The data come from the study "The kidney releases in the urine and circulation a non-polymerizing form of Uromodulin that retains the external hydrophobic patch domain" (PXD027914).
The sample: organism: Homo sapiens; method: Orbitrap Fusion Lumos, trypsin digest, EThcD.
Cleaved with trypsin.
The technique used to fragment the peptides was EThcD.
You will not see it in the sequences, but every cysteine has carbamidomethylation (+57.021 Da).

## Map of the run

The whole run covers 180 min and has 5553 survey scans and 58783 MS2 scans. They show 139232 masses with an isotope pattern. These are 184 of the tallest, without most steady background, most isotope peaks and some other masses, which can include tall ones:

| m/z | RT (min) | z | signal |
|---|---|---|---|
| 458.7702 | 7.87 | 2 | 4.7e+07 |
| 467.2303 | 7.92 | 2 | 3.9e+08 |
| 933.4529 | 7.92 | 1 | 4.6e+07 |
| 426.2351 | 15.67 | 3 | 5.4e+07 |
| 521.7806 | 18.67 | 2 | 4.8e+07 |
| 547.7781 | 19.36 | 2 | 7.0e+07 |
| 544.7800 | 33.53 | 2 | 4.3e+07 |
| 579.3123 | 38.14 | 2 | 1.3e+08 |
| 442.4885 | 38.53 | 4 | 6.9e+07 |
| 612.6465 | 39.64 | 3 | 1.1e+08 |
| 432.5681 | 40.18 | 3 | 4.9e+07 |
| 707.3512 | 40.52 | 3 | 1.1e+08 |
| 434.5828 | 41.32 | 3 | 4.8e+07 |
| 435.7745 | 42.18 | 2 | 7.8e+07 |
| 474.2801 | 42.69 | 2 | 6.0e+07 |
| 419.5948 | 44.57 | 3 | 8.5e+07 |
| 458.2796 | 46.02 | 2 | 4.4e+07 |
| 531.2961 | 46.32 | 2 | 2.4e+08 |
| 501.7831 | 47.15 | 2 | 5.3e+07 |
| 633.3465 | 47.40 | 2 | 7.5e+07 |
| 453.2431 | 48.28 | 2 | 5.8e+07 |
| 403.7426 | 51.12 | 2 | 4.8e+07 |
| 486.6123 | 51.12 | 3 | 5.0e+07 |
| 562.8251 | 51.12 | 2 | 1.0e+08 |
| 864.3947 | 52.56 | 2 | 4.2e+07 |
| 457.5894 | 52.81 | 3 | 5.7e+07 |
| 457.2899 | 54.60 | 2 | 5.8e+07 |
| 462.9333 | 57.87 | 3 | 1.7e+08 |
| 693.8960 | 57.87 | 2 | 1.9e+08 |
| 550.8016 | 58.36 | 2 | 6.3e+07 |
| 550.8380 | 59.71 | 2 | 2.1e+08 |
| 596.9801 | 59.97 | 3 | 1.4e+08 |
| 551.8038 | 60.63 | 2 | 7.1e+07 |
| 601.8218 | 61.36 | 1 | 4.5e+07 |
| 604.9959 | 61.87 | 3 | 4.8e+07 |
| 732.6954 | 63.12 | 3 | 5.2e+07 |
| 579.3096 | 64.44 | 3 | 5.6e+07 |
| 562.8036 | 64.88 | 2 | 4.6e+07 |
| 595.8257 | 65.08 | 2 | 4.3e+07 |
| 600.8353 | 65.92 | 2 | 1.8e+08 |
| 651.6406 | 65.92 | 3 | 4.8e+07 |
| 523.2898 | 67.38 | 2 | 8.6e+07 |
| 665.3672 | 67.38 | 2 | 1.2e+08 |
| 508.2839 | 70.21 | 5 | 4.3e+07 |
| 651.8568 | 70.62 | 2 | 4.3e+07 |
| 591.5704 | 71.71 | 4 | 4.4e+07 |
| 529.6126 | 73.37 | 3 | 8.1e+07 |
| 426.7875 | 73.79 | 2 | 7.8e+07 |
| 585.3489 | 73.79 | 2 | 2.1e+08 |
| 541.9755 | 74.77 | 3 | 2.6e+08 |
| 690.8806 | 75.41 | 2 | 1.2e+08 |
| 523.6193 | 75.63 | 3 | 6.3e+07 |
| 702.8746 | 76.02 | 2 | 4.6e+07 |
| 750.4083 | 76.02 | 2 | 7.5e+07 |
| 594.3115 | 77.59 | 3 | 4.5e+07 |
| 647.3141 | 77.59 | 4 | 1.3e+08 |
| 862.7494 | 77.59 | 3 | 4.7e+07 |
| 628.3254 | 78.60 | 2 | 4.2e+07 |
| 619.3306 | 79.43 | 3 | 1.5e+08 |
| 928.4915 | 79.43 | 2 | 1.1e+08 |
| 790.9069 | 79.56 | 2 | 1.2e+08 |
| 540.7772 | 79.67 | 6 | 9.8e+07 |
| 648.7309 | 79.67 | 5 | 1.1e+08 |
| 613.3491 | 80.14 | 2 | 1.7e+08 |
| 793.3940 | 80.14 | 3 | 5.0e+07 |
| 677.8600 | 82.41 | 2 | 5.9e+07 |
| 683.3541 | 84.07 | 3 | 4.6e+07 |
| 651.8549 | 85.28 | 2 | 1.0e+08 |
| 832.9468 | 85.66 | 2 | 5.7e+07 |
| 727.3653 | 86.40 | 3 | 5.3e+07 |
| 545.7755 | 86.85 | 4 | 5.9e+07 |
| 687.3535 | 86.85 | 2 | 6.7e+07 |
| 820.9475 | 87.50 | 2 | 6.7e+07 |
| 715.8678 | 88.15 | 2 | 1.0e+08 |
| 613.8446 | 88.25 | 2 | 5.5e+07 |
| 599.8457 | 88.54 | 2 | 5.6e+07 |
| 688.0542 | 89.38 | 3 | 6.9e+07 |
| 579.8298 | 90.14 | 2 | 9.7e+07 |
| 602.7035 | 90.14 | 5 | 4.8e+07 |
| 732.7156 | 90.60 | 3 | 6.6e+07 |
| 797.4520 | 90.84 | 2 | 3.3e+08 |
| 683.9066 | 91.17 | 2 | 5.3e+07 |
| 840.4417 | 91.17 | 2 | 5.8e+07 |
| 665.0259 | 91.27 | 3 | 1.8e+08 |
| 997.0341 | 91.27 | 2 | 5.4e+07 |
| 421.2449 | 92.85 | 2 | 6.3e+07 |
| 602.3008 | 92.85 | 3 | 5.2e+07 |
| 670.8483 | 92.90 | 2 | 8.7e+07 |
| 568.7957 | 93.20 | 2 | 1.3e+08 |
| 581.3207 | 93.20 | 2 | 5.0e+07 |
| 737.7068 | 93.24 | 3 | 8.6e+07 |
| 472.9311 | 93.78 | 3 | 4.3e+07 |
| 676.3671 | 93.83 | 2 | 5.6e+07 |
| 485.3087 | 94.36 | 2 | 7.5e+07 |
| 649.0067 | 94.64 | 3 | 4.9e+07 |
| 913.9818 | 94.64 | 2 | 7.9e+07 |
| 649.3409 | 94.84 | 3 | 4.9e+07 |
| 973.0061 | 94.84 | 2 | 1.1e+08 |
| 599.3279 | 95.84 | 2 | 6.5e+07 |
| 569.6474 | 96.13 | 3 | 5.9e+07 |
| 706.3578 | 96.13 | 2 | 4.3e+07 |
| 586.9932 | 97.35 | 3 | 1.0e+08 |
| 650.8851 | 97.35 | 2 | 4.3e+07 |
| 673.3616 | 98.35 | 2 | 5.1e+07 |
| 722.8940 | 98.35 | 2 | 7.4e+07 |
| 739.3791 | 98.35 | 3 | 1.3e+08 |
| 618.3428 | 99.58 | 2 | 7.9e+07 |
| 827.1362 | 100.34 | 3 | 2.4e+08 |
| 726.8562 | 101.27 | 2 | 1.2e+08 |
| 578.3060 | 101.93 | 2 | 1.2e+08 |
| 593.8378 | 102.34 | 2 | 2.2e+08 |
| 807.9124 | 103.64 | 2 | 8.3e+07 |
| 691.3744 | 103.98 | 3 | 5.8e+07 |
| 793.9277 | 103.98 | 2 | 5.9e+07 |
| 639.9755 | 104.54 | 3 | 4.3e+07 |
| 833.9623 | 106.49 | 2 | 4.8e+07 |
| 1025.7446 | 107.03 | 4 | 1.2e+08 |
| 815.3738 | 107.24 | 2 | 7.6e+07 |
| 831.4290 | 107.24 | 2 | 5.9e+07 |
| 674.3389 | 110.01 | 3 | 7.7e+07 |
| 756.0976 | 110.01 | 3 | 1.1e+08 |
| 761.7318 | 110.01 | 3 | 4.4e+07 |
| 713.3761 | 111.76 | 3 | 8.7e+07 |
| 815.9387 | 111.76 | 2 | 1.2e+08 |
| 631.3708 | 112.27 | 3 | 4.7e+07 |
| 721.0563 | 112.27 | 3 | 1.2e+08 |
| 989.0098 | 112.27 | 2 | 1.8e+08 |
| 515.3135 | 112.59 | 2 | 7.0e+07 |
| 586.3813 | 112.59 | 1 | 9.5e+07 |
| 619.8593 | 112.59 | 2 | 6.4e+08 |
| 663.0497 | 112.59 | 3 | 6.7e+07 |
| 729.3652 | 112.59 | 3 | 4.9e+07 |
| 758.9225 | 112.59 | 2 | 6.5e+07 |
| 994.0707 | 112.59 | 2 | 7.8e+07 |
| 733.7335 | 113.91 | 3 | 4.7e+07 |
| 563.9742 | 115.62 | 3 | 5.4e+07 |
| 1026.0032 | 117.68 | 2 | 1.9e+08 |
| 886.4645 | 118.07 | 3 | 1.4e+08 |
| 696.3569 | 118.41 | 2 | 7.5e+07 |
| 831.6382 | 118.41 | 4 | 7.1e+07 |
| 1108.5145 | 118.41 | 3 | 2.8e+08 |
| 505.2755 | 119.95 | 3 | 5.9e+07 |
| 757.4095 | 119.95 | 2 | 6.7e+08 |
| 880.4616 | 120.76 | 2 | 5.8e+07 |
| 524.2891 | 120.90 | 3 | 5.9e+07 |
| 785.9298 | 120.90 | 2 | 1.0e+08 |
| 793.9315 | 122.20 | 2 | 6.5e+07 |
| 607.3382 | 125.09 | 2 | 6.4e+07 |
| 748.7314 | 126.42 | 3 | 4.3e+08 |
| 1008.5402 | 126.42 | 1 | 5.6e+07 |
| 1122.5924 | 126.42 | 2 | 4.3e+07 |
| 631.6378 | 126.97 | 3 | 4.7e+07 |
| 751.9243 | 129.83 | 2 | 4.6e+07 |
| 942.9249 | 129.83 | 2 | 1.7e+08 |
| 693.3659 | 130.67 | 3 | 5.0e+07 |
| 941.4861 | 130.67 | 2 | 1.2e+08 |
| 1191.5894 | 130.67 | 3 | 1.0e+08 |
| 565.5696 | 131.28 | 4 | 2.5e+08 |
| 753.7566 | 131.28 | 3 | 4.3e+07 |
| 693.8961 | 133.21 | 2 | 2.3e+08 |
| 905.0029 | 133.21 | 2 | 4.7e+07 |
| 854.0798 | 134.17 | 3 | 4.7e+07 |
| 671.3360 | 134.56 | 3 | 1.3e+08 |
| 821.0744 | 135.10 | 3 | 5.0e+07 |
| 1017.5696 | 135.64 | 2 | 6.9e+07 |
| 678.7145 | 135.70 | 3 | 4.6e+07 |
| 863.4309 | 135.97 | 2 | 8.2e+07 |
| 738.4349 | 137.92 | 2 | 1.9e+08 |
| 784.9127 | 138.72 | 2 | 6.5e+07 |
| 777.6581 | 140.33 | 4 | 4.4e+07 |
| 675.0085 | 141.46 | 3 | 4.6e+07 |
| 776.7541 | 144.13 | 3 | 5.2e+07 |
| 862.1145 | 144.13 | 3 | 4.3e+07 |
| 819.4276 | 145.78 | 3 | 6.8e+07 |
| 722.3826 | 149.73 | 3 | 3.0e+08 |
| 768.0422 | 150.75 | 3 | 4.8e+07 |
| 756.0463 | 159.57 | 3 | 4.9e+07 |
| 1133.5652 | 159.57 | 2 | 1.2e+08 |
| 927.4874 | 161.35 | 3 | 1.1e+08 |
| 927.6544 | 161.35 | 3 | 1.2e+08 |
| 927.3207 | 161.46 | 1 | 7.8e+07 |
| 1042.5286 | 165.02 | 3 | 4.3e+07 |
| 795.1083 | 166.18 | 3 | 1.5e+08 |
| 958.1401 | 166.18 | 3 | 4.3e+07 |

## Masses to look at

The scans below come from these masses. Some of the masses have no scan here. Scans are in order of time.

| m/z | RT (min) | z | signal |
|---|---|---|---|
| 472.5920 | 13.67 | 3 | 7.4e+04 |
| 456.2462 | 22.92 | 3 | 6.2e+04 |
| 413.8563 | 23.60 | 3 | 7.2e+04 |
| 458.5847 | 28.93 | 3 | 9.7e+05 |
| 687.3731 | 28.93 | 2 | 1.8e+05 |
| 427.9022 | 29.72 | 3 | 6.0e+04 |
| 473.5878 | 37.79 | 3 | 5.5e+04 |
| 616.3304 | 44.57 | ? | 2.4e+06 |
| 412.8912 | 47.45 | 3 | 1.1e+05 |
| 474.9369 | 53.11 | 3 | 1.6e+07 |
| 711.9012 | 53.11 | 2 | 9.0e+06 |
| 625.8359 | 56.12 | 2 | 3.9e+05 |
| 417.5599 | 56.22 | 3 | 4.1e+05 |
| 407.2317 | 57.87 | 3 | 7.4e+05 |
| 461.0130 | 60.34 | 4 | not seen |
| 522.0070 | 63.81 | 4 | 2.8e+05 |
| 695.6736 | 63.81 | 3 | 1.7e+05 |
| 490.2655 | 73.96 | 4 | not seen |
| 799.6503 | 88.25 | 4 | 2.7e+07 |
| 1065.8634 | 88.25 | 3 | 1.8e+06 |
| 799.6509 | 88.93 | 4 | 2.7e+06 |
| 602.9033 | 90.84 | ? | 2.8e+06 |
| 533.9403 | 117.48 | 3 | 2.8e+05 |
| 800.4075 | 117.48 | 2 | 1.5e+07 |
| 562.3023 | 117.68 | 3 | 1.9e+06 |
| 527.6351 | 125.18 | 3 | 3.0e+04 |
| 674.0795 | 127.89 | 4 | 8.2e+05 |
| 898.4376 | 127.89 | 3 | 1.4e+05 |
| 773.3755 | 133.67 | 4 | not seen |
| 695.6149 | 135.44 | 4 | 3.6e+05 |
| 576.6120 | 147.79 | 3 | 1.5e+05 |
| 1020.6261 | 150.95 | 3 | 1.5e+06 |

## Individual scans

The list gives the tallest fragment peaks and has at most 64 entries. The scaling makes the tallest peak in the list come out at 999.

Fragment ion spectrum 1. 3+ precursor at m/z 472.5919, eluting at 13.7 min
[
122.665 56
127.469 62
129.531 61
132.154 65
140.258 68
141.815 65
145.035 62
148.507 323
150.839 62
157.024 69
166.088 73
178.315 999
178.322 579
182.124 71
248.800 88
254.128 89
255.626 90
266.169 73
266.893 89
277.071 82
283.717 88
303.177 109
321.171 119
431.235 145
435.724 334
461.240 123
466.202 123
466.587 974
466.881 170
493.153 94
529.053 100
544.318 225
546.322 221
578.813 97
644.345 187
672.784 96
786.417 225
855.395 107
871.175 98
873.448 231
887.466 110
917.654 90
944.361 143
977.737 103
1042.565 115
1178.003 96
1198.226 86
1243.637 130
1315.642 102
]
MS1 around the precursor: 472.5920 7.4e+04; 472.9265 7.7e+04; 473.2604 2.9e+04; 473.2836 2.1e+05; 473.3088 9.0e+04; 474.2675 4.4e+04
Peak identities: 546.322 is y5; 873.448 is z8; 1243.637 is z11; 321.171 is b5++; 435.724 is b7++; 303.177 is c2; 431.235 is c3; 544.318 is c4; 786.417 is c6; 887.466 is c7; 466.587 is p-H2O+++
Ranking:
1) REQLNQTGLQTK - high

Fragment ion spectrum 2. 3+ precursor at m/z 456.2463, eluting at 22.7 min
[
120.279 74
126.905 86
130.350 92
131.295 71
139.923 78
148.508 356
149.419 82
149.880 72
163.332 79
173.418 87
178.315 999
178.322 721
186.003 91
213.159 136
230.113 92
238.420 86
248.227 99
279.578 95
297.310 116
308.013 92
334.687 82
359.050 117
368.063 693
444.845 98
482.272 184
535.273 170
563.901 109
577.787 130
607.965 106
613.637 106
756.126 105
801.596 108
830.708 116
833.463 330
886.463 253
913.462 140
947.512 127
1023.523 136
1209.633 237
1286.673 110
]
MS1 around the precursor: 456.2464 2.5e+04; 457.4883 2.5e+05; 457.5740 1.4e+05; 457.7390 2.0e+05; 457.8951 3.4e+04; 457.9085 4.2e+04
Peak identities: 577.787 is y9++; 535.273 is z4; 886.463 is z7; 1023.523 is z8; 213.159 is b2; 482.272 is c4; 833.463 is c7; 947.512 is c8; 1209.633 is c10
Ranking:
1) VIDHLTHNVYR - high

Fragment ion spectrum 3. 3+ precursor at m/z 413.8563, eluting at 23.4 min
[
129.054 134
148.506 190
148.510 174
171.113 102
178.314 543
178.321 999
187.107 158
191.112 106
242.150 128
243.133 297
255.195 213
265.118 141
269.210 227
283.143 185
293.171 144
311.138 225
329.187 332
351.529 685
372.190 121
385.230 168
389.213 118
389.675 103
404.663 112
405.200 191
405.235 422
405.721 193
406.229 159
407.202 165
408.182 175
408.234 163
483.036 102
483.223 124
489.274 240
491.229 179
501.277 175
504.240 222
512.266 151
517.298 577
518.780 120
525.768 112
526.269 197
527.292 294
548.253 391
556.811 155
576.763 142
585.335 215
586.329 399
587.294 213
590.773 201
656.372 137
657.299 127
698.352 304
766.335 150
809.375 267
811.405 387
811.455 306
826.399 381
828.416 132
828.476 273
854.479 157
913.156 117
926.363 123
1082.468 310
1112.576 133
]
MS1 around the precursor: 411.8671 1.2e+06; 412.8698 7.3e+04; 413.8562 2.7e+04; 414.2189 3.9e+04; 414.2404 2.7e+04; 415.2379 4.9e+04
Peak identities: 491.229 is y7++; 548.253 is y8++; 576.763 is y9++; 483.223 is z7++; 372.190 is b4; 389.213 is c4; 504.240 is c5; 766.335 is c7; 926.363 is c8; 1082.468 is c9; 408.182 is p-NH3+++
Ranking:
1) SGNLDDFCRR - medium
2) SGNIDDFCRR - very low

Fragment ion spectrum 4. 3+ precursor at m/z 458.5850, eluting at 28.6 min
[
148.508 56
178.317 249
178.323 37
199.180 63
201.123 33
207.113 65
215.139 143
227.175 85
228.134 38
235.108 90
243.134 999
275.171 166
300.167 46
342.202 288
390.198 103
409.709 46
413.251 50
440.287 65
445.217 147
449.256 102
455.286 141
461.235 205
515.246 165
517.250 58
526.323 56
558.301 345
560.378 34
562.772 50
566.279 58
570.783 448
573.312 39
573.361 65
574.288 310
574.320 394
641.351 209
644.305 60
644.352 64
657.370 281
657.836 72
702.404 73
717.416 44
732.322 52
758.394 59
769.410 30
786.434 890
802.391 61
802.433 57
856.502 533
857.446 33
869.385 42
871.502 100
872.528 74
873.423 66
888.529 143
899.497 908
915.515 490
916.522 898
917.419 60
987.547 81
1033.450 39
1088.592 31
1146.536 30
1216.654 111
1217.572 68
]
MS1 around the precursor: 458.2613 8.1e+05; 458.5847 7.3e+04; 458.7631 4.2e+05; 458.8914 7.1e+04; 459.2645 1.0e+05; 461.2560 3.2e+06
Peak identities: 409.709 is y6++; 574.288 is y9++; 517.250 is z4; 802.391 is z6; 917.419 is z7; 566.279 is z9++; 227.175 is b2; 573.361 is c5; 702.404 is c6; 987.547 is c8; 1088.592 is c9; 1216.654 is c10; 199.180 is a2
Ranking:
1) LILTDERETQR - fairly high
Probable second peptide in the scan: LEVLADQK (2+), giving 243.134 is b2; 275.171 is y2; 342.202 is b3; 390.198 is y3; 455.286 is b4; 461.235 is y4; 526.323 is b5; 574.320 is y5; 641.351 is b6; 769.410 is b7; 802.433 is y7

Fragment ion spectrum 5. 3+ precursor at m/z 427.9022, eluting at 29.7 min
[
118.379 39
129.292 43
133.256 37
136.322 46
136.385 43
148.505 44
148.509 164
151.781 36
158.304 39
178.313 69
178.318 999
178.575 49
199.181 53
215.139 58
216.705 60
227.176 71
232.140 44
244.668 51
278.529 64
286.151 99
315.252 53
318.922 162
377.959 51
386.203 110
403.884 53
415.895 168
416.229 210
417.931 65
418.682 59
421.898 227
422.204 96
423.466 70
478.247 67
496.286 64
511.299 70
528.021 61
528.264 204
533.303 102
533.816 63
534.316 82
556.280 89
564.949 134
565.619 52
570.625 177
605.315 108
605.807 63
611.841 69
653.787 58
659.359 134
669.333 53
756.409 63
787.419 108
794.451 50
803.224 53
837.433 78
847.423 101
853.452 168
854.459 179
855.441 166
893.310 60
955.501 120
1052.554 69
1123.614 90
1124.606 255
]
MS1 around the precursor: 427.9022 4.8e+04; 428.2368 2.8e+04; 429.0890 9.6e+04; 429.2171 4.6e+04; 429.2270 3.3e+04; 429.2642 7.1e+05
Peak identities: 232.140 is y2; 533.303 is y5; 528.264 is y10++; 659.359 is z7; 787.419 is z8; 227.176 is b2; 496.286 is c4; 853.452 is c8; 1124.606 is c11; 199.181 is a2; 421.898 is p-H2O+++; 854.459 is c8 M+1
Ranking:
1) LLDHQAASTLGR - fairly high

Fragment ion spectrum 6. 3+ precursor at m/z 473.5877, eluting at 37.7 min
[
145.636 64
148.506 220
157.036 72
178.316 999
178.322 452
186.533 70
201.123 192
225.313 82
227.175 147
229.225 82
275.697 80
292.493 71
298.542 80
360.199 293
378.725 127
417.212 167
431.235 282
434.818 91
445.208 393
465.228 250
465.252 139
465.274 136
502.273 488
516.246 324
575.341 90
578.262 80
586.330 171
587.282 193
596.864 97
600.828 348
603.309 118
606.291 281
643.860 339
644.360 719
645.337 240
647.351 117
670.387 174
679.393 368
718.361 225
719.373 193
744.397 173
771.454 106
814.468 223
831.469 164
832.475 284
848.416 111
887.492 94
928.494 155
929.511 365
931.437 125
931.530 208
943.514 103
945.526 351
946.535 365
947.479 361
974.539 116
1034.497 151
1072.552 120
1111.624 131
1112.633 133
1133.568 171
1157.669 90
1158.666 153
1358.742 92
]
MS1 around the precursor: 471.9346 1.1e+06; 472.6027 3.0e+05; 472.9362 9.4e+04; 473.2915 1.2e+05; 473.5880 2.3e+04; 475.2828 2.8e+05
Peak identities: 814.468 is z6; 943.514 is z7; 1072.552 is z8; 600.828 is z9++; 606.291 is c5; 719.373 is c6; 848.416 is c7; 1034.497 is c8; 1133.568 is c9; 645.337 is c10++
Ranking:
1) AMKEELEWVRK - fairly high

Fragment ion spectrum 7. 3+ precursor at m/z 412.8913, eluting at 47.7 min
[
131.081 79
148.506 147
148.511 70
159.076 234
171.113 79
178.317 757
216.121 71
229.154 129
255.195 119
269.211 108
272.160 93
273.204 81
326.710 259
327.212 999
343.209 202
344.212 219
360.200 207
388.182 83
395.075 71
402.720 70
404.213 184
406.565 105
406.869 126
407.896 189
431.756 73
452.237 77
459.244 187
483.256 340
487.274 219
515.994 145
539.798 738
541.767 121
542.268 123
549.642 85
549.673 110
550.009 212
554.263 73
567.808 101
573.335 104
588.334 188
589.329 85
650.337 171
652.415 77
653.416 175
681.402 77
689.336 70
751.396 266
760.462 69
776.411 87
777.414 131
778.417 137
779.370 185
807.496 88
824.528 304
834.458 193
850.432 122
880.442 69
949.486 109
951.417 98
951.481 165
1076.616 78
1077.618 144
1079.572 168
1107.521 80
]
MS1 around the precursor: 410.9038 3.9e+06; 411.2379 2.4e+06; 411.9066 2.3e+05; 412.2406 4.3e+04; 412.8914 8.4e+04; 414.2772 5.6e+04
Peak identities: 483.256 is y8++; 539.798 is y9++; 360.200 is y9+++; 487.274 is z4; 650.337 is z5; 834.458 is z7; 949.486 is z8; 159.076 is b2; 272.160 is b3; 404.213 is c4; 588.334 is c6; 751.396 is c7; 880.442 is c8; 951.481 is c9; 1079.572 is c10; 131.081 is a2
Ranking:
1) SAIDALYEAKR - high

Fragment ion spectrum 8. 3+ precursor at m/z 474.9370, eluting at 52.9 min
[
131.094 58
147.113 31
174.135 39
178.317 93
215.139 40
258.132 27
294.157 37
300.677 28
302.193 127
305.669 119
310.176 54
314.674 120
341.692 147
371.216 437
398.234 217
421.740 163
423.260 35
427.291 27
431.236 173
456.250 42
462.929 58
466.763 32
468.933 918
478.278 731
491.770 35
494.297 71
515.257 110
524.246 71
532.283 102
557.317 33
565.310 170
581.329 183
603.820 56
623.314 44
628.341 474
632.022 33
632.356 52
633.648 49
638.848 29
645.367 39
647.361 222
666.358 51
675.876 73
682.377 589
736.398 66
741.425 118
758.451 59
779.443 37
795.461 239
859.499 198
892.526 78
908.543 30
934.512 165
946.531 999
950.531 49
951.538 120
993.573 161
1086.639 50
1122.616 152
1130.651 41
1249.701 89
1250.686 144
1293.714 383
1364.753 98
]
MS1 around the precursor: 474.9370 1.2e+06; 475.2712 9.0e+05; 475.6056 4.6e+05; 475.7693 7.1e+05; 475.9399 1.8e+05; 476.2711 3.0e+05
Peak identities: 147.113 is y1; 310.176 is y2; 423.260 is y3; 494.297 is y4; 581.329 is y5; 682.377 is y6; 341.692 is y6++; 795.461 is y7; 398.234 is y7++; 908.543 is y8; 131.094 is z1; 294.157 is z2; 478.278 is z4; 565.310 is z5; 666.358 is z6; 779.443 is z7; 892.526 is z8; 993.573 is z9; 1122.616 is z10; 515.257 is b4; 258.132 is b4++; 628.341 is b5; 314.674 is b5++; 741.425 is b6; 371.216 is b6++; 421.740 is b7++; 557.317 is b10++; 638.848 is b11++; 174.135 is c1; 302.193 is c2; 431.236 is c3; 532.283 is c4; 645.367 is c5; 758.451 is c6; 859.499 is c7; 946.531 is c8; 1130.651 is c10; 1293.714 is c11; 647.361 is c11++; 305.669 is b5-H2O++; 456.250 is b8-H2O++; 491.770 is b9-H2O++; 468.933 is p-H2O+++
Ranking:
1) RQETLLTSAIYK - high
Probable second peptide in the scan: LTLVGYER (2+), giving 215.139 is b2; 427.291 is b4; 524.246 is y4; 623.314 is y5; 736.398 is y6

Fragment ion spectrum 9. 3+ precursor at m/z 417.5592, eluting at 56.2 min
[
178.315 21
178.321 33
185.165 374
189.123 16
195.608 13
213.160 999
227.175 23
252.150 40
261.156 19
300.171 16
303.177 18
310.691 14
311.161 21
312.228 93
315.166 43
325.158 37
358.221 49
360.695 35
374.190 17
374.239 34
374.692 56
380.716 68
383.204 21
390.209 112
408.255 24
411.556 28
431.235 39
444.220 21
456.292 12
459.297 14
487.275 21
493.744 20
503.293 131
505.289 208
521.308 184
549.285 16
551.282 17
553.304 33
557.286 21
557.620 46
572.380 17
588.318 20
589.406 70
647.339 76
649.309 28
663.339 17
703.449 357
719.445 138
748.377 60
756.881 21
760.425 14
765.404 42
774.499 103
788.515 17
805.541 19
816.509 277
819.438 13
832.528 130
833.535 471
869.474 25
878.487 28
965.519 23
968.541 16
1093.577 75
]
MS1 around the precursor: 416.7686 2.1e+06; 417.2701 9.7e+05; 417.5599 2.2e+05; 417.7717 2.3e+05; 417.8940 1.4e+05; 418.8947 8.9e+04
Peak identities: 303.177 is y3; 390.209 is y4; 195.608 is y4++; 503.293 is y5; 252.150 is y5++; 374.190 is z4; 487.275 is z5; 869.474 is z8; 968.541 is z9; 553.304 is z10++; 649.309 is b5; 325.158 is b5++; 748.377 is b6; 374.692 is b6++; 431.235 is b7++; 383.204 is c3; 765.404 is c6; 878.487 is c7; 965.519 is c8; 1093.577 is c10; 411.556 is p-H2O+++
Ranking:
1) EHVWPVLSAGR - high

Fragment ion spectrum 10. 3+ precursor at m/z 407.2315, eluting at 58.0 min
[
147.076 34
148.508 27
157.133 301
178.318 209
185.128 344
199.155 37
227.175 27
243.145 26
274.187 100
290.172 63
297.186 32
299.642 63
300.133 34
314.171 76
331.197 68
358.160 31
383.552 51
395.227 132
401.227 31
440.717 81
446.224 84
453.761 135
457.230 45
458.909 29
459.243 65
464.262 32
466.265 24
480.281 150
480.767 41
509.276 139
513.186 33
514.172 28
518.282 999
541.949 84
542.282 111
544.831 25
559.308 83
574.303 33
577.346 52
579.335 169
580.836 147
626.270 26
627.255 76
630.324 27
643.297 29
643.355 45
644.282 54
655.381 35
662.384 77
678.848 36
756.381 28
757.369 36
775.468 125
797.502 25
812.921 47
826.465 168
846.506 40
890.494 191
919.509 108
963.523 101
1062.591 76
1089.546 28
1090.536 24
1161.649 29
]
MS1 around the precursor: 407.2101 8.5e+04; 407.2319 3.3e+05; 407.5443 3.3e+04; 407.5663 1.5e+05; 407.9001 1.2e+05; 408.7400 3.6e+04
Peak identities: 274.187 is y2; 579.335 is y5; 290.172 is y5++; 453.761 is y8++; 518.282 is y9++; 383.552 is y10+++; 395.227 is z3; 466.265 is z4; 662.384 is z6; 775.468 is z7; 890.494 is z8; 185.128 is b2; 314.171 is b3; 542.282 is b5; 331.197 is c3; 446.224 is c4; 559.308 is c5; 826.465 is c8; 963.523 is c9; 1062.591 is c10; 509.276 is y9-H2O++; 157.133 is a2; 401.227 is p-H2O+++; 358.160 is internal IED; 457.230 is internal EDLV
Ranking:
1) AIEDLVPAHVR - high

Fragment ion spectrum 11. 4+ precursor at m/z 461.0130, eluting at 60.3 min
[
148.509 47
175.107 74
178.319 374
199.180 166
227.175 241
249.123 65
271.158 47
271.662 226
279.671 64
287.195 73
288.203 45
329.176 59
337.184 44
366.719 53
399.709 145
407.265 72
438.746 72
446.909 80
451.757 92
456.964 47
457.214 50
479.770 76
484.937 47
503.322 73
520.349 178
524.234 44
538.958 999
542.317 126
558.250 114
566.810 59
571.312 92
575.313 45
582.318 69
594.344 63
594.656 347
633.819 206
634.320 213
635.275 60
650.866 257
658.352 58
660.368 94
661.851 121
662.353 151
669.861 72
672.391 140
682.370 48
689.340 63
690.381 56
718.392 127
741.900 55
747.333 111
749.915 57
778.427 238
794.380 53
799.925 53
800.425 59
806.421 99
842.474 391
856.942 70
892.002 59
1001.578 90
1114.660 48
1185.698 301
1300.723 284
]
Peak identities: 279.671 is y5++; 337.184 is y6++; 479.770 is y9++; 669.861 is y13++; 446.909 is y13+++; 538.958 is y15+++; 287.195 is z2; 542.317 is z5; 271.662 is z5++; 329.176 is z6++; 661.851 is z13++; 718.392 is z14++; 799.925 is z15++; 571.312 is z16+++; 227.175 is b2; 503.322 is b4; 407.265 is c3; 520.349 is c4; 1001.578 is c9; 1114.660 is c10; 1185.698 is c11; 1300.723 is c12; 650.866 is c12++; 749.915 is c14++; 778.427 is c15++; 842.474 is c16++; 271.158 is y5-NH3++; 288.203 is z2+H; 658.352 is z6+H; 199.180 is a2; 662.353 is z13++ M+1; 800.425 is z15++ M+1
Ranking:
1) LIYLGVSHTLADTPGKR - high

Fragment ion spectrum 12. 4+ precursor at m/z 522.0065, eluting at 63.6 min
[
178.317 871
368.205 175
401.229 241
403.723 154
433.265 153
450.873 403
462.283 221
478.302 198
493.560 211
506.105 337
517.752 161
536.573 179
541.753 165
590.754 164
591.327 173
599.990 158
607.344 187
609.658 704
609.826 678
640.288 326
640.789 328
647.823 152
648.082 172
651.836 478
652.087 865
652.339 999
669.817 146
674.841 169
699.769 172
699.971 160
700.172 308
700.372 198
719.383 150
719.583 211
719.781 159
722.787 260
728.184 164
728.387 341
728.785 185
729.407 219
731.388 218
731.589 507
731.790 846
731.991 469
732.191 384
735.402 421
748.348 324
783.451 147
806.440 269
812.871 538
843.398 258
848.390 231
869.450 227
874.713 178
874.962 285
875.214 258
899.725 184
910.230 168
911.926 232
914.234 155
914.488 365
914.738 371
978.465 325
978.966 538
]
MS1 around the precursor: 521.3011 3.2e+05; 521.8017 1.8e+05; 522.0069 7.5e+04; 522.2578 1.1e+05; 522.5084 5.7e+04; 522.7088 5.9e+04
Peak identities: 478.302 is y4; 607.344 is y5; 735.402 is y6; 368.205 is y6++; 806.440 is y7; 403.723 is y7++; 674.841 is y12++; 462.283 is z4; 591.327 is z5; 719.383 is z6; 843.398 is z15++; 911.926 is z16++; 590.754 is b10++; 640.288 is b11++; 450.873 is b12+++; 493.560 is b13+++; 536.573 is b14+++; 401.229 is c3; 541.753 is c9++; 748.348 is c13++; 812.871 is c14++; 848.390 is c15++; 978.465 is c17++; 517.752 is p-NH3++++; 640.789 is b11++ M+1; 978.966 is c17++ M+1
Ranking:
1) FVHDTHEAQDVAQEAFIK - high

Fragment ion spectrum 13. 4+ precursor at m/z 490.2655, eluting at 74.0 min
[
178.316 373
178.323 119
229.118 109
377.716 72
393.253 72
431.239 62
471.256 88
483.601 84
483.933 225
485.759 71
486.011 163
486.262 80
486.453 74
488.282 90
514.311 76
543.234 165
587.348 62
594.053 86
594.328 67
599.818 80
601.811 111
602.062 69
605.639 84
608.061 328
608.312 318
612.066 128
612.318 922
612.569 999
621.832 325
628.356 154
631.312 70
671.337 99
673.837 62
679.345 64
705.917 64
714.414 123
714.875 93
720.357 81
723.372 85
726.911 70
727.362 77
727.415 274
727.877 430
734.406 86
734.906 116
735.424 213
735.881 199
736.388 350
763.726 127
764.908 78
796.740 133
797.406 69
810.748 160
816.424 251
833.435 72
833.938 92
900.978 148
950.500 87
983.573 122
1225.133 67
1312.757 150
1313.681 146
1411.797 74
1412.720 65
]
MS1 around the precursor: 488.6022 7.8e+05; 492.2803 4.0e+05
Peak identities: 393.253 is y6++; 514.311 is z4; 764.908 is z13++; 833.435 is z14++; 431.239 is c3; 673.837 is c11++; 723.372 is c12++; 900.978 is c15++; 485.759 is p-H2O++++; 486.011 is p-NH3++++; 486.262 is p-NH3++++ M+1; 833.938 is z14++ M+1
Ranking:
1) YLHSDIDTVERVEIIR - fairly high

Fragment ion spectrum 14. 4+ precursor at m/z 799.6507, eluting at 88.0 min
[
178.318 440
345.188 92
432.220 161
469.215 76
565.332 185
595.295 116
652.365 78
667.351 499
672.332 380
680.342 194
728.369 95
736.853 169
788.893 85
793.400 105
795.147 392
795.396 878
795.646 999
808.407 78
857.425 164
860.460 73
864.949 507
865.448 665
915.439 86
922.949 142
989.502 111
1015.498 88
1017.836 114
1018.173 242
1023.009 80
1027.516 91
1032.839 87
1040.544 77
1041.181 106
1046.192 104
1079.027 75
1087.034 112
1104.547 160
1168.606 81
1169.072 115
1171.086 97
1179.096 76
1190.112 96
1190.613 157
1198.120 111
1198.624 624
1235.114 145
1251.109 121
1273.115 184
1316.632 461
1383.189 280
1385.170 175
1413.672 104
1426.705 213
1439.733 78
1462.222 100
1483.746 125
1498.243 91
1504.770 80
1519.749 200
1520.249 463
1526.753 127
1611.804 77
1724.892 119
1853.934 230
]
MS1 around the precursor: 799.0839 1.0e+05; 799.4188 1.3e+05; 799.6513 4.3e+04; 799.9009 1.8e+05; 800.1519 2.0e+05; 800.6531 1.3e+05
Peak identities: 680.342 is y13++; 922.949 is y17++; 1023.009 is y19++; 1087.034 is y20++; 1179.096 is y22++; 565.332 is z5; 652.365 is z6; 860.460 is z8; 989.502 is z9; 595.295 is z11++; 672.332 is z13++; 736.853 is z14++; 793.400 is z15++; 857.425 is z16++; 1079.027 is z20++; 1171.086 is z22++; 1235.114 is z23++; 1383.189 is z26++; 1426.705 is z27++; 1462.222 is z28++; 1017.836 is z29+++; 345.188 is c3; 432.220 is c4; 728.369 is c7; 1040.544 is c10; 1168.606 is c11; 1483.746 is c14; 1611.804 is c15; 1724.892 is c16; 1853.934 is c17; 1273.115 is c24++; 1316.632 is c25++; 1385.170 is c26++; 1413.672 is c27++; 1519.749 is c29++; 795.147 is p-H2O++++; 795.396 is p-NH3++++; 795.646 is p-NH3++++ M+1; 1018.173 is z29+++ M+1; 1520.249 is c29++ M+1
Ranking:
1) QQASAPQQAIQTVDQLEGPEAEAHSHGVLR - high

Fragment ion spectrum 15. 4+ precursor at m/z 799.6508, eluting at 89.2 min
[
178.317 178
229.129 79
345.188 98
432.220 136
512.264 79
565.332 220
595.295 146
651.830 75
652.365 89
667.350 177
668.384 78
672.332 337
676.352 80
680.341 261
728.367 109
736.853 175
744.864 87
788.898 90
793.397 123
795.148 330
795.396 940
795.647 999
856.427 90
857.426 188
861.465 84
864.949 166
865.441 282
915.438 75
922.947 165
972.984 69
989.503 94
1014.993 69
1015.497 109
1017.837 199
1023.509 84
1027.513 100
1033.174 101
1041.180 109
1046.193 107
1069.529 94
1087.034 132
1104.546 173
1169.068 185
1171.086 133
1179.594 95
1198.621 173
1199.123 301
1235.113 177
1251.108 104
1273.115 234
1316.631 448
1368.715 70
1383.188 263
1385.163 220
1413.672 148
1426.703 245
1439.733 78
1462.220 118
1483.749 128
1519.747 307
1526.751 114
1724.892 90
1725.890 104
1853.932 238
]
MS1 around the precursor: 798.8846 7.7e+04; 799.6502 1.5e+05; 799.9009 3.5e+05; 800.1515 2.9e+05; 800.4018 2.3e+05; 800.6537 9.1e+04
Same precursor as scan 14. Recurring here: that scan's z15++, z16++, z22++, z23++, z26++, z27++, z28++ and z29+++.
Peak identities: 668.384 is y6; 651.830 is y12++; 680.341 is y13++; 744.864 is y14++; 865.441 is y16++; 922.947 is y17++; 1087.034 is y20++; 565.332 is z5; 652.365 is z6; 989.503 is z9; 595.295 is z11++; 672.332 is z13++; 736.853 is z14++; 793.397 is z15++; 857.426 is z16++; 1014.993 is z19++; 1171.086 is z22++; 1235.113 is z23++; 1383.188 is z26++; 1426.703 is z27++; 1462.220 is z28++; 1017.837 is z29+++; 345.188 is c3; 432.220 is c4; 728.367 is c7; 856.427 is c8; 1368.715 is c13; 1483.749 is c14; 1724.892 is c16; 1853.932 is c17; 1273.115 is c24++; 1316.631 is c25++; 1385.163 is c26++; 1413.672 is c27++; 1519.747 is c29++; 861.465 is z8+H; 229.129 is a2; 795.148 is p-H2O++++; 795.396 is p-NH3++++; 795.647 is p-NH3++++ M+1; 1015.497 is z19++ M+1; 1725.890 is c16 M+1
Ranking:
1) QQASAPQQAIQTVDQLEGPEAEAHSHGVLR - high

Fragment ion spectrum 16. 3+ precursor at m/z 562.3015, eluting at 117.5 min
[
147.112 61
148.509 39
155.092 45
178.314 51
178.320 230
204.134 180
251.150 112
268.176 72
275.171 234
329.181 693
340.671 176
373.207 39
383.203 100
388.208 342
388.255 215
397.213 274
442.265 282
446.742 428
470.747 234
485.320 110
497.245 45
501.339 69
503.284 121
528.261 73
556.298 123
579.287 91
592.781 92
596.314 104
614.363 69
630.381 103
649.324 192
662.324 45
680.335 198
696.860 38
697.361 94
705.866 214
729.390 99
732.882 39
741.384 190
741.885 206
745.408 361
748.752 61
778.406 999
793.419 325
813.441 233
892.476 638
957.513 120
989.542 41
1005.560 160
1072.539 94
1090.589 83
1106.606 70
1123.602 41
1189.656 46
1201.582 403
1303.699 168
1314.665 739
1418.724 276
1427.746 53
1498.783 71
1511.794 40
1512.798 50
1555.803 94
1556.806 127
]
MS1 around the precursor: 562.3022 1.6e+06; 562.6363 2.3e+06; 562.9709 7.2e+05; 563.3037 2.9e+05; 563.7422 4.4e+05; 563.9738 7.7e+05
Peak identities: 147.112 is y1; 204.134 is y2; 275.171 is y3; 388.255 is y4; 501.339 is y5; 630.381 is y6; 745.408 is y7; 373.207 is y7++; 892.476 is y8; 446.742 is y8++; 1005.560 is y9; 503.284 is y9++; 1106.606 is y10; 485.320 is z5; 614.363 is z6; 729.390 is z7; 989.542 is z9; 1090.589 is z10; 1189.656 is z11; 1303.699 is z12; 1418.724 is z13; 251.150 is b2; 579.287 is b5; 680.335 is b6; 340.671 is b6++; 793.419 is b7; 397.213 is b7++; 470.747 is b8++; 528.261 is b9++; 592.781 is b10++; 649.324 is b11++; 705.866 is b12++; 741.384 is b13++; 268.176 is c2; 383.203 is c3; 497.245 is c4; 596.314 is c5; 697.361 is c6; 957.513 is c8; 1072.539 is c9; 1201.582 is c10; 1314.665 is c11; 1427.746 is c12; 1498.783 is c13; 1555.803 is c14; 778.406 is c14++; 662.324 is b6-H2O; 388.208 is b7-H2O++; 696.860 is b12-H2O++; 556.298 is p-H2O+++; 741.885 is b13++ M+1; 1556.806 is c14 M+1
Ranking:
1) LHDNVTIFDELLAGK - medium
2) LHDNVTLFDELLAGK - very low

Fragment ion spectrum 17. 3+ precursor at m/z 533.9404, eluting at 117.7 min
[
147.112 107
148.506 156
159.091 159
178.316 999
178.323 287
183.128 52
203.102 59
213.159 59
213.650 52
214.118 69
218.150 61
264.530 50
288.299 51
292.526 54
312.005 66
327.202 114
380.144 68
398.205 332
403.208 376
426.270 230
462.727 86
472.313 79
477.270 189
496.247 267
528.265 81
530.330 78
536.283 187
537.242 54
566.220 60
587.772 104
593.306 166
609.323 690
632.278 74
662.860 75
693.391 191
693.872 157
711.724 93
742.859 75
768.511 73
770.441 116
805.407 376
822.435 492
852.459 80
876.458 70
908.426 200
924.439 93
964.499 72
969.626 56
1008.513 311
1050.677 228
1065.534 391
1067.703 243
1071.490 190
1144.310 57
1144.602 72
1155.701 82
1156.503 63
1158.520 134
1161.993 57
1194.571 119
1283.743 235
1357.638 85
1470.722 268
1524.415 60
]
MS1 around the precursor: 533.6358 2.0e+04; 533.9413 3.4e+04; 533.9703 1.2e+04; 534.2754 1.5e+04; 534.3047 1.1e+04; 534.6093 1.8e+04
Peak identities: 147.112 is y1; 609.323 is y5; 398.205 is y6++; 924.439 is y7; 462.727 is y7++; 587.772 is y9++; 536.283 is z4; 593.306 is z5; 908.426 is z7; 1071.490 is z8; 1158.520 is z9; 742.859 is z12++; 214.118 is b2; 327.202 is b3; 426.270 is b4; 805.407 is b7; 530.330 is c5; 693.391 is c6; 822.435 is c7; 1008.513 is c8; 1065.534 is c9; 1194.571 is c10; 1357.638 is c11; 1470.722 is c12; 528.265 is p-NH3+++; 213.159 is internal IV; 380.144 is internal SYE; 566.220 is internal SYEW; 159.091 is imm. W
Ranking:
1) VNIVSYEWGEYIK - high

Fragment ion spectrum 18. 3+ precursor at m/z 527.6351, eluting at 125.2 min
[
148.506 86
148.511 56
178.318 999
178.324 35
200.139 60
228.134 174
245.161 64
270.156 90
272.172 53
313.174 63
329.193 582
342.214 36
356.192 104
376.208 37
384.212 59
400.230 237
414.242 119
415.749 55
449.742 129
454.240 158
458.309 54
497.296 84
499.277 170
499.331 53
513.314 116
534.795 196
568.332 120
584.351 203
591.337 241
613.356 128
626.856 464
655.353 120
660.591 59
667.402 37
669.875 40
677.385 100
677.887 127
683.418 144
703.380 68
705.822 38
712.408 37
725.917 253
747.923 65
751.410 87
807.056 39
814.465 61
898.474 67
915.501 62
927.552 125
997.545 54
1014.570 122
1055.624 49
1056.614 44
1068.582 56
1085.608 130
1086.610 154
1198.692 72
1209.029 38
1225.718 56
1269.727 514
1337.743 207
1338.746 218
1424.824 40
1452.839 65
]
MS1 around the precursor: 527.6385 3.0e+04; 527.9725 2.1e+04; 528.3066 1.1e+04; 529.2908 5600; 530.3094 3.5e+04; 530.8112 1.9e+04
Peak identities: 272.172 is y2; 329.193 is y3; 400.230 is y4; 513.314 is y5; 584.351 is y6; 683.418 is y7; 342.214 is y7++; 415.749 is y8++; 613.356 is y12++; 677.385 is y13++; 313.174 is z3; 384.212 is z4; 497.296 is z5; 568.332 is z6; 667.402 is z7; 814.465 is z8; 927.552 is z9; 1337.743 is z13; 725.917 is z14++; 228.134 is b2; 356.192 is b3; 751.410 is b7; 898.474 is b8; 997.545 is b9; 1068.582 is b10; 245.161 is c2; 655.353 is c6; 915.501 is c8; 1014.570 is c9; 1085.608 is c10; 1198.692 is c11; 1269.727 is c12; 1056.614 is z10+H; 1338.746 is z13+H; 200.139 is a2; 677.887 is y13++ M+1; 1086.610 is c10 M+1
Ranking:
1) NIQPGQLFVALAGPR - high

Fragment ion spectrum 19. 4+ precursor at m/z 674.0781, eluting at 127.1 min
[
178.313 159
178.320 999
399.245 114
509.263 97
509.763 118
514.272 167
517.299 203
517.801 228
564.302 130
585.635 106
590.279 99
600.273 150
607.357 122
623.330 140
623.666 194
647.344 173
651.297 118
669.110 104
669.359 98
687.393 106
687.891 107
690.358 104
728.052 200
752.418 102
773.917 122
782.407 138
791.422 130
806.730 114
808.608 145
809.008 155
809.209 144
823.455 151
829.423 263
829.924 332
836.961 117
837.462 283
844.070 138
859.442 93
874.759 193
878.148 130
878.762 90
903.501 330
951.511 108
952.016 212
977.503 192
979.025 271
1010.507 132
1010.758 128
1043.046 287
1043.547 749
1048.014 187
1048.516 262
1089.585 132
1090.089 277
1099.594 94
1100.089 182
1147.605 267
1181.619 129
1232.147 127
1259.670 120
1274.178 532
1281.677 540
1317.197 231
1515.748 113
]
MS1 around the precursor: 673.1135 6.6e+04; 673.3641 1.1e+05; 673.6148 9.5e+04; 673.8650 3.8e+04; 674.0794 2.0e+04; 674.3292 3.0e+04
Peak identities: 600.273 is z6; 590.279 is z11++; 844.070 is z22+++; 651.297 is c5; 1515.748 is c12; 1048.014 is c17++; 1048.516 is c17++ M+1
Ranking:
1) FELEDCLIEVLHNAHKEEPATQA - low

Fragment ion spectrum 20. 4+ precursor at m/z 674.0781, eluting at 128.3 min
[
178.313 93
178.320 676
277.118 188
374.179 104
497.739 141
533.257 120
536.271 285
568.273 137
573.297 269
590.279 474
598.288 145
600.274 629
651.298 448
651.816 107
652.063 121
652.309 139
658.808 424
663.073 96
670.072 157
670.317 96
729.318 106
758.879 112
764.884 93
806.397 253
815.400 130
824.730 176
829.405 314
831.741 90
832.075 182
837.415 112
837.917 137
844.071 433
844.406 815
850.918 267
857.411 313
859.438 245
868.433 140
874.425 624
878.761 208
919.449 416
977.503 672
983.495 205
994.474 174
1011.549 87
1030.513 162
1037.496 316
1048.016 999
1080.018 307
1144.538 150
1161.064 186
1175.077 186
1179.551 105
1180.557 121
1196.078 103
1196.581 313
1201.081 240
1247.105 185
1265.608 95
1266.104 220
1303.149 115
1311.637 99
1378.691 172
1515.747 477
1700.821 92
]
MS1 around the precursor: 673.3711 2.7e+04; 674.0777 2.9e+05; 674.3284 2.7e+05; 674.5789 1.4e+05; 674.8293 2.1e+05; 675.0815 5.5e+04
Peak identities: 598.288 is y11++; 837.415 is y15++; 1030.513 is y18++; 806.397 is y21+++; 374.179 is z4; 600.274 is z6; 729.318 is z7; 857.411 is z8; 994.474 is z9; 497.739 is z9++; 533.257 is z10++; 1179.551 is z11; 590.279 is z11++; 658.808 is z12++; 764.884 is z14++; 829.405 is z15++; 1080.018 is z19++; 1144.538 is z20++; 1201.081 is z21++; 844.071 is z22+++; 277.118 is b2; 536.271 is c4; 651.298 is c5; 1037.496 is c8; 1265.608 is c10; 1378.691 is c11; 1515.747 is c12; 815.400 is c13++; 1700.821 is c14; 850.918 is c14++; 919.449 is c15++; 983.495 is c16++; 1048.016 is c17++; 1161.064 is c19++; 1196.581 is c20++; 1247.105 is c21++; 831.741 is c21+++; 874.425 is c22+++; 1180.557 is z11+H; 832.075 is c21+++ M+1; 837.917 is y15++ M+1; 844.406 is z22+++ M+1
Ranking:
1) FELEDCLIEVLHNAHKEEPATQA - high

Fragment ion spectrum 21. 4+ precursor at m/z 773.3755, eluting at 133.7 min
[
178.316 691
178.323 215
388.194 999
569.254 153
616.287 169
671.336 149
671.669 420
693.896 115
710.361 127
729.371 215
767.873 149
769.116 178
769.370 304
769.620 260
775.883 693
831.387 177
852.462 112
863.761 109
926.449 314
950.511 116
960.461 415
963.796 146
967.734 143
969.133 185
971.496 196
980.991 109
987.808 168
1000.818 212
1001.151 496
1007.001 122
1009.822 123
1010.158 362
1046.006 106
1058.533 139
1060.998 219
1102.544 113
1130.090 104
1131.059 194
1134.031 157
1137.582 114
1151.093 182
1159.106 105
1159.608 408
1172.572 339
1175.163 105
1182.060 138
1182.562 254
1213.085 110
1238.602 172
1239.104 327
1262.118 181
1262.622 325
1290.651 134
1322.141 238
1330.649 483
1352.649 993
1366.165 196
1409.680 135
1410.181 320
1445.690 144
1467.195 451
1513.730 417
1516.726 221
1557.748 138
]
Peak identities: 775.883 is y14++; 863.761 is y23+++; 926.449 is y25+++; 969.133 is y26+++; 569.254 is z5; 831.387 is z7; 710.361 is z13++; 767.873 is z14++; 960.461 is z17++; 1060.998 is z19++; 1182.060 is z21++; 1238.602 is z22++; 1352.649 is z24++; 963.796 is z26+++; 1322.141 is b24++; 388.194 is c4; 616.287 is c6; 729.371 is c7; 971.496 is c9; 1058.533 is c10; 1172.572 is c11; 1557.748 is c14; 1046.006 is c19++; 1102.544 is c20++; 1131.059 is c21++; 1262.118 is c23++; 1330.649 is c24++; 1366.165 is c25++; 1409.680 is c26++; 1467.195 is c27++; 769.116 is p-NH3++++; 769.370 is p-NH3++++ M+1; 769.620 is p-NH3++++ M+2; 1182.562 is z21++ M+1; 1239.104 is z22++ M+1; 1262.622 is c23++ M+1; 1410.181 is c26++ M+1
Ranking:
1) NAQGMPLIESNTFHDALFSLGYVHASDR - high

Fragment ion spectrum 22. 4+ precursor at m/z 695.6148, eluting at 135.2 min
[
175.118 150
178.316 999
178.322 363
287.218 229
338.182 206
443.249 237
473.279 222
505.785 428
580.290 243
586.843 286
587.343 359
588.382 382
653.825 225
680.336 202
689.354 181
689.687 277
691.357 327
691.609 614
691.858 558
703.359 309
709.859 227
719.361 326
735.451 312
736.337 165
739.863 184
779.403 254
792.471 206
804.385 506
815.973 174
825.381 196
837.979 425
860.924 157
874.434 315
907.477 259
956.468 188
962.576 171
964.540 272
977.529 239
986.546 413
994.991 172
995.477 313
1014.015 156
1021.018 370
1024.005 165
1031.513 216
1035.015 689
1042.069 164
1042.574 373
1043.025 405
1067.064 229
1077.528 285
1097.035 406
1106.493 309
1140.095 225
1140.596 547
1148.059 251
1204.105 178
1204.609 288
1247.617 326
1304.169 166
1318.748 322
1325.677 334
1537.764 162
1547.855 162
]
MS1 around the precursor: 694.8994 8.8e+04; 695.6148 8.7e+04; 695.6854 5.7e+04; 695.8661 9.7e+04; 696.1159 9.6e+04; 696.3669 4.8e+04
Peak identities: 825.381 is y6; 739.863 is y12++; 804.385 is y13++; 860.924 is y14++; 1031.513 is y18++; 1106.493 is z9; 994.991 is z17++; 1097.035 is z19++; 1204.105 is z21++; 1247.617 is z22++; 1304.169 is z23++; 473.279 is b9++; 586.843 is b11++; 287.218 is c2; 588.382 is c5; 735.451 is c6; 792.471 is c7; 962.576 is c9; 1318.748 is c12; 837.979 is c15++; 986.546 is c18++; 1140.095 is c20++; 1204.609 is c21++; 1325.677 is c23++; 1042.574 is b10-NH3; 691.357 is p-NH3++++; 587.343 is b11++ M+1; 691.609 is p-NH3++++ M+1; 691.858 is p-NH3++++ M+2; 1140.596 is c20++ M+1
Ranking:
1) RISITFGGINLEDIKAPECFEIEK - high

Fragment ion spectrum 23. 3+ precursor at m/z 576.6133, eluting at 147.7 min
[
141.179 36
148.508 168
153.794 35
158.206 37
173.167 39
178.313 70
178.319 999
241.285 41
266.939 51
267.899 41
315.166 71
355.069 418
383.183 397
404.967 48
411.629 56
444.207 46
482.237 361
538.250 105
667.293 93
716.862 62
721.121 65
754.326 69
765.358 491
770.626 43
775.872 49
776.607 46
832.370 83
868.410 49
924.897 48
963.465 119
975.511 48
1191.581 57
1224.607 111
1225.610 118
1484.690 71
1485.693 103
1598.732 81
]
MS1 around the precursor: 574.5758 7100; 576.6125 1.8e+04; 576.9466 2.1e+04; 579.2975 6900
Peak identities: 765.358 is y6; 383.183 is y6++; 975.511 is z8; 1191.581 is z10; 963.465 is b8; 538.250 is c4; 667.293 is c5; 754.326 is c6; 1224.607 is c10; 1484.690 is c12; 1598.732 is c13; 716.862 is y12-NH3++; 832.370 is b7-H2O; 1225.610 is c10 M+1; 1485.693 is c12 M+1
Ranking:
1) YDLEESLLPFMENK - high

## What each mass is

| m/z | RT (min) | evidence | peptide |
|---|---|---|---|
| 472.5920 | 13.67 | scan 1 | REQLNQTGLQTK |
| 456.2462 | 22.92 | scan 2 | VIDHLTHNVYR |
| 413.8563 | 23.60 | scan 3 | SGNLDDFCRR (I or L uncertain) |
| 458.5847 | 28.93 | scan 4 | LILTDERETQR |
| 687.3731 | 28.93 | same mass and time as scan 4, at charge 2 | LILTDERETQR |
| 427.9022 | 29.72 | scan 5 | LLDHQAASTLGR |
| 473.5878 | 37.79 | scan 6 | AMKEELEWVRK |
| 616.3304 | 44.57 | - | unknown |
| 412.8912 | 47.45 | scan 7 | SAIDALYEAKR |
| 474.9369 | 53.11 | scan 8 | RQETLLTSAIYK |
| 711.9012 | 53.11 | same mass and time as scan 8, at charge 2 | RQETLLTSAIYK |
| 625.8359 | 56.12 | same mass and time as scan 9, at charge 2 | EHVWPVLSAGR |
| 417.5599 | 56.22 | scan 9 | EHVWPVLSAGR |
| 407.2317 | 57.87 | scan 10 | AIEDLVPAHVR |
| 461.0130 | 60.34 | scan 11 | LIYLGVSHTLADTPGKR |
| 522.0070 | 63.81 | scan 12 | FVHDTHEAQDVAQEAFIK |
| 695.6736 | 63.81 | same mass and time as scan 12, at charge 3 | FVHDTHEAQDVAQEAFIK |
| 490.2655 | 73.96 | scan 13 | YLHSDIDTVERVEIIR |
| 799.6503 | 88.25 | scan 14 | QQASAPQQAIQTVDQLEGPEAEAHSHGVLR |
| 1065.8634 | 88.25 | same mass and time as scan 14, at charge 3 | QQASAPQQAIQTVDQLEGPEAEAHSHGVLR |
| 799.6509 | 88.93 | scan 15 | QQASAPQQAIQTVDQLEGPEAEAHSHGVLR |
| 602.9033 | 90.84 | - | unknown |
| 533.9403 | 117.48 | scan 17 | VNIVSYEWGEYIK |
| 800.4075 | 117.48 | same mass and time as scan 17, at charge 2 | VNIVSYEWGEYIK |
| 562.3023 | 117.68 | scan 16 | LHDNVTIFDELLAGK (I or L uncertain) |
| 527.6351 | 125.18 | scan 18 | NIQPGQLFVALAGPR |
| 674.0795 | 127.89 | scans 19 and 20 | FELEDCLIEVLHNAHKEEPATQA |
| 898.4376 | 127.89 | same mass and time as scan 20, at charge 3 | FELEDCLIEVLHNAHKEEPATQA |
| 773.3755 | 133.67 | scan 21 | NAQGMPLIESNTFHDALFSLGYVHASDR |
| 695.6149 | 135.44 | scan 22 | RISITFGGINLEDIKAPECFEIEK |
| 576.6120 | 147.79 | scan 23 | YDLEESLLPFMENK |
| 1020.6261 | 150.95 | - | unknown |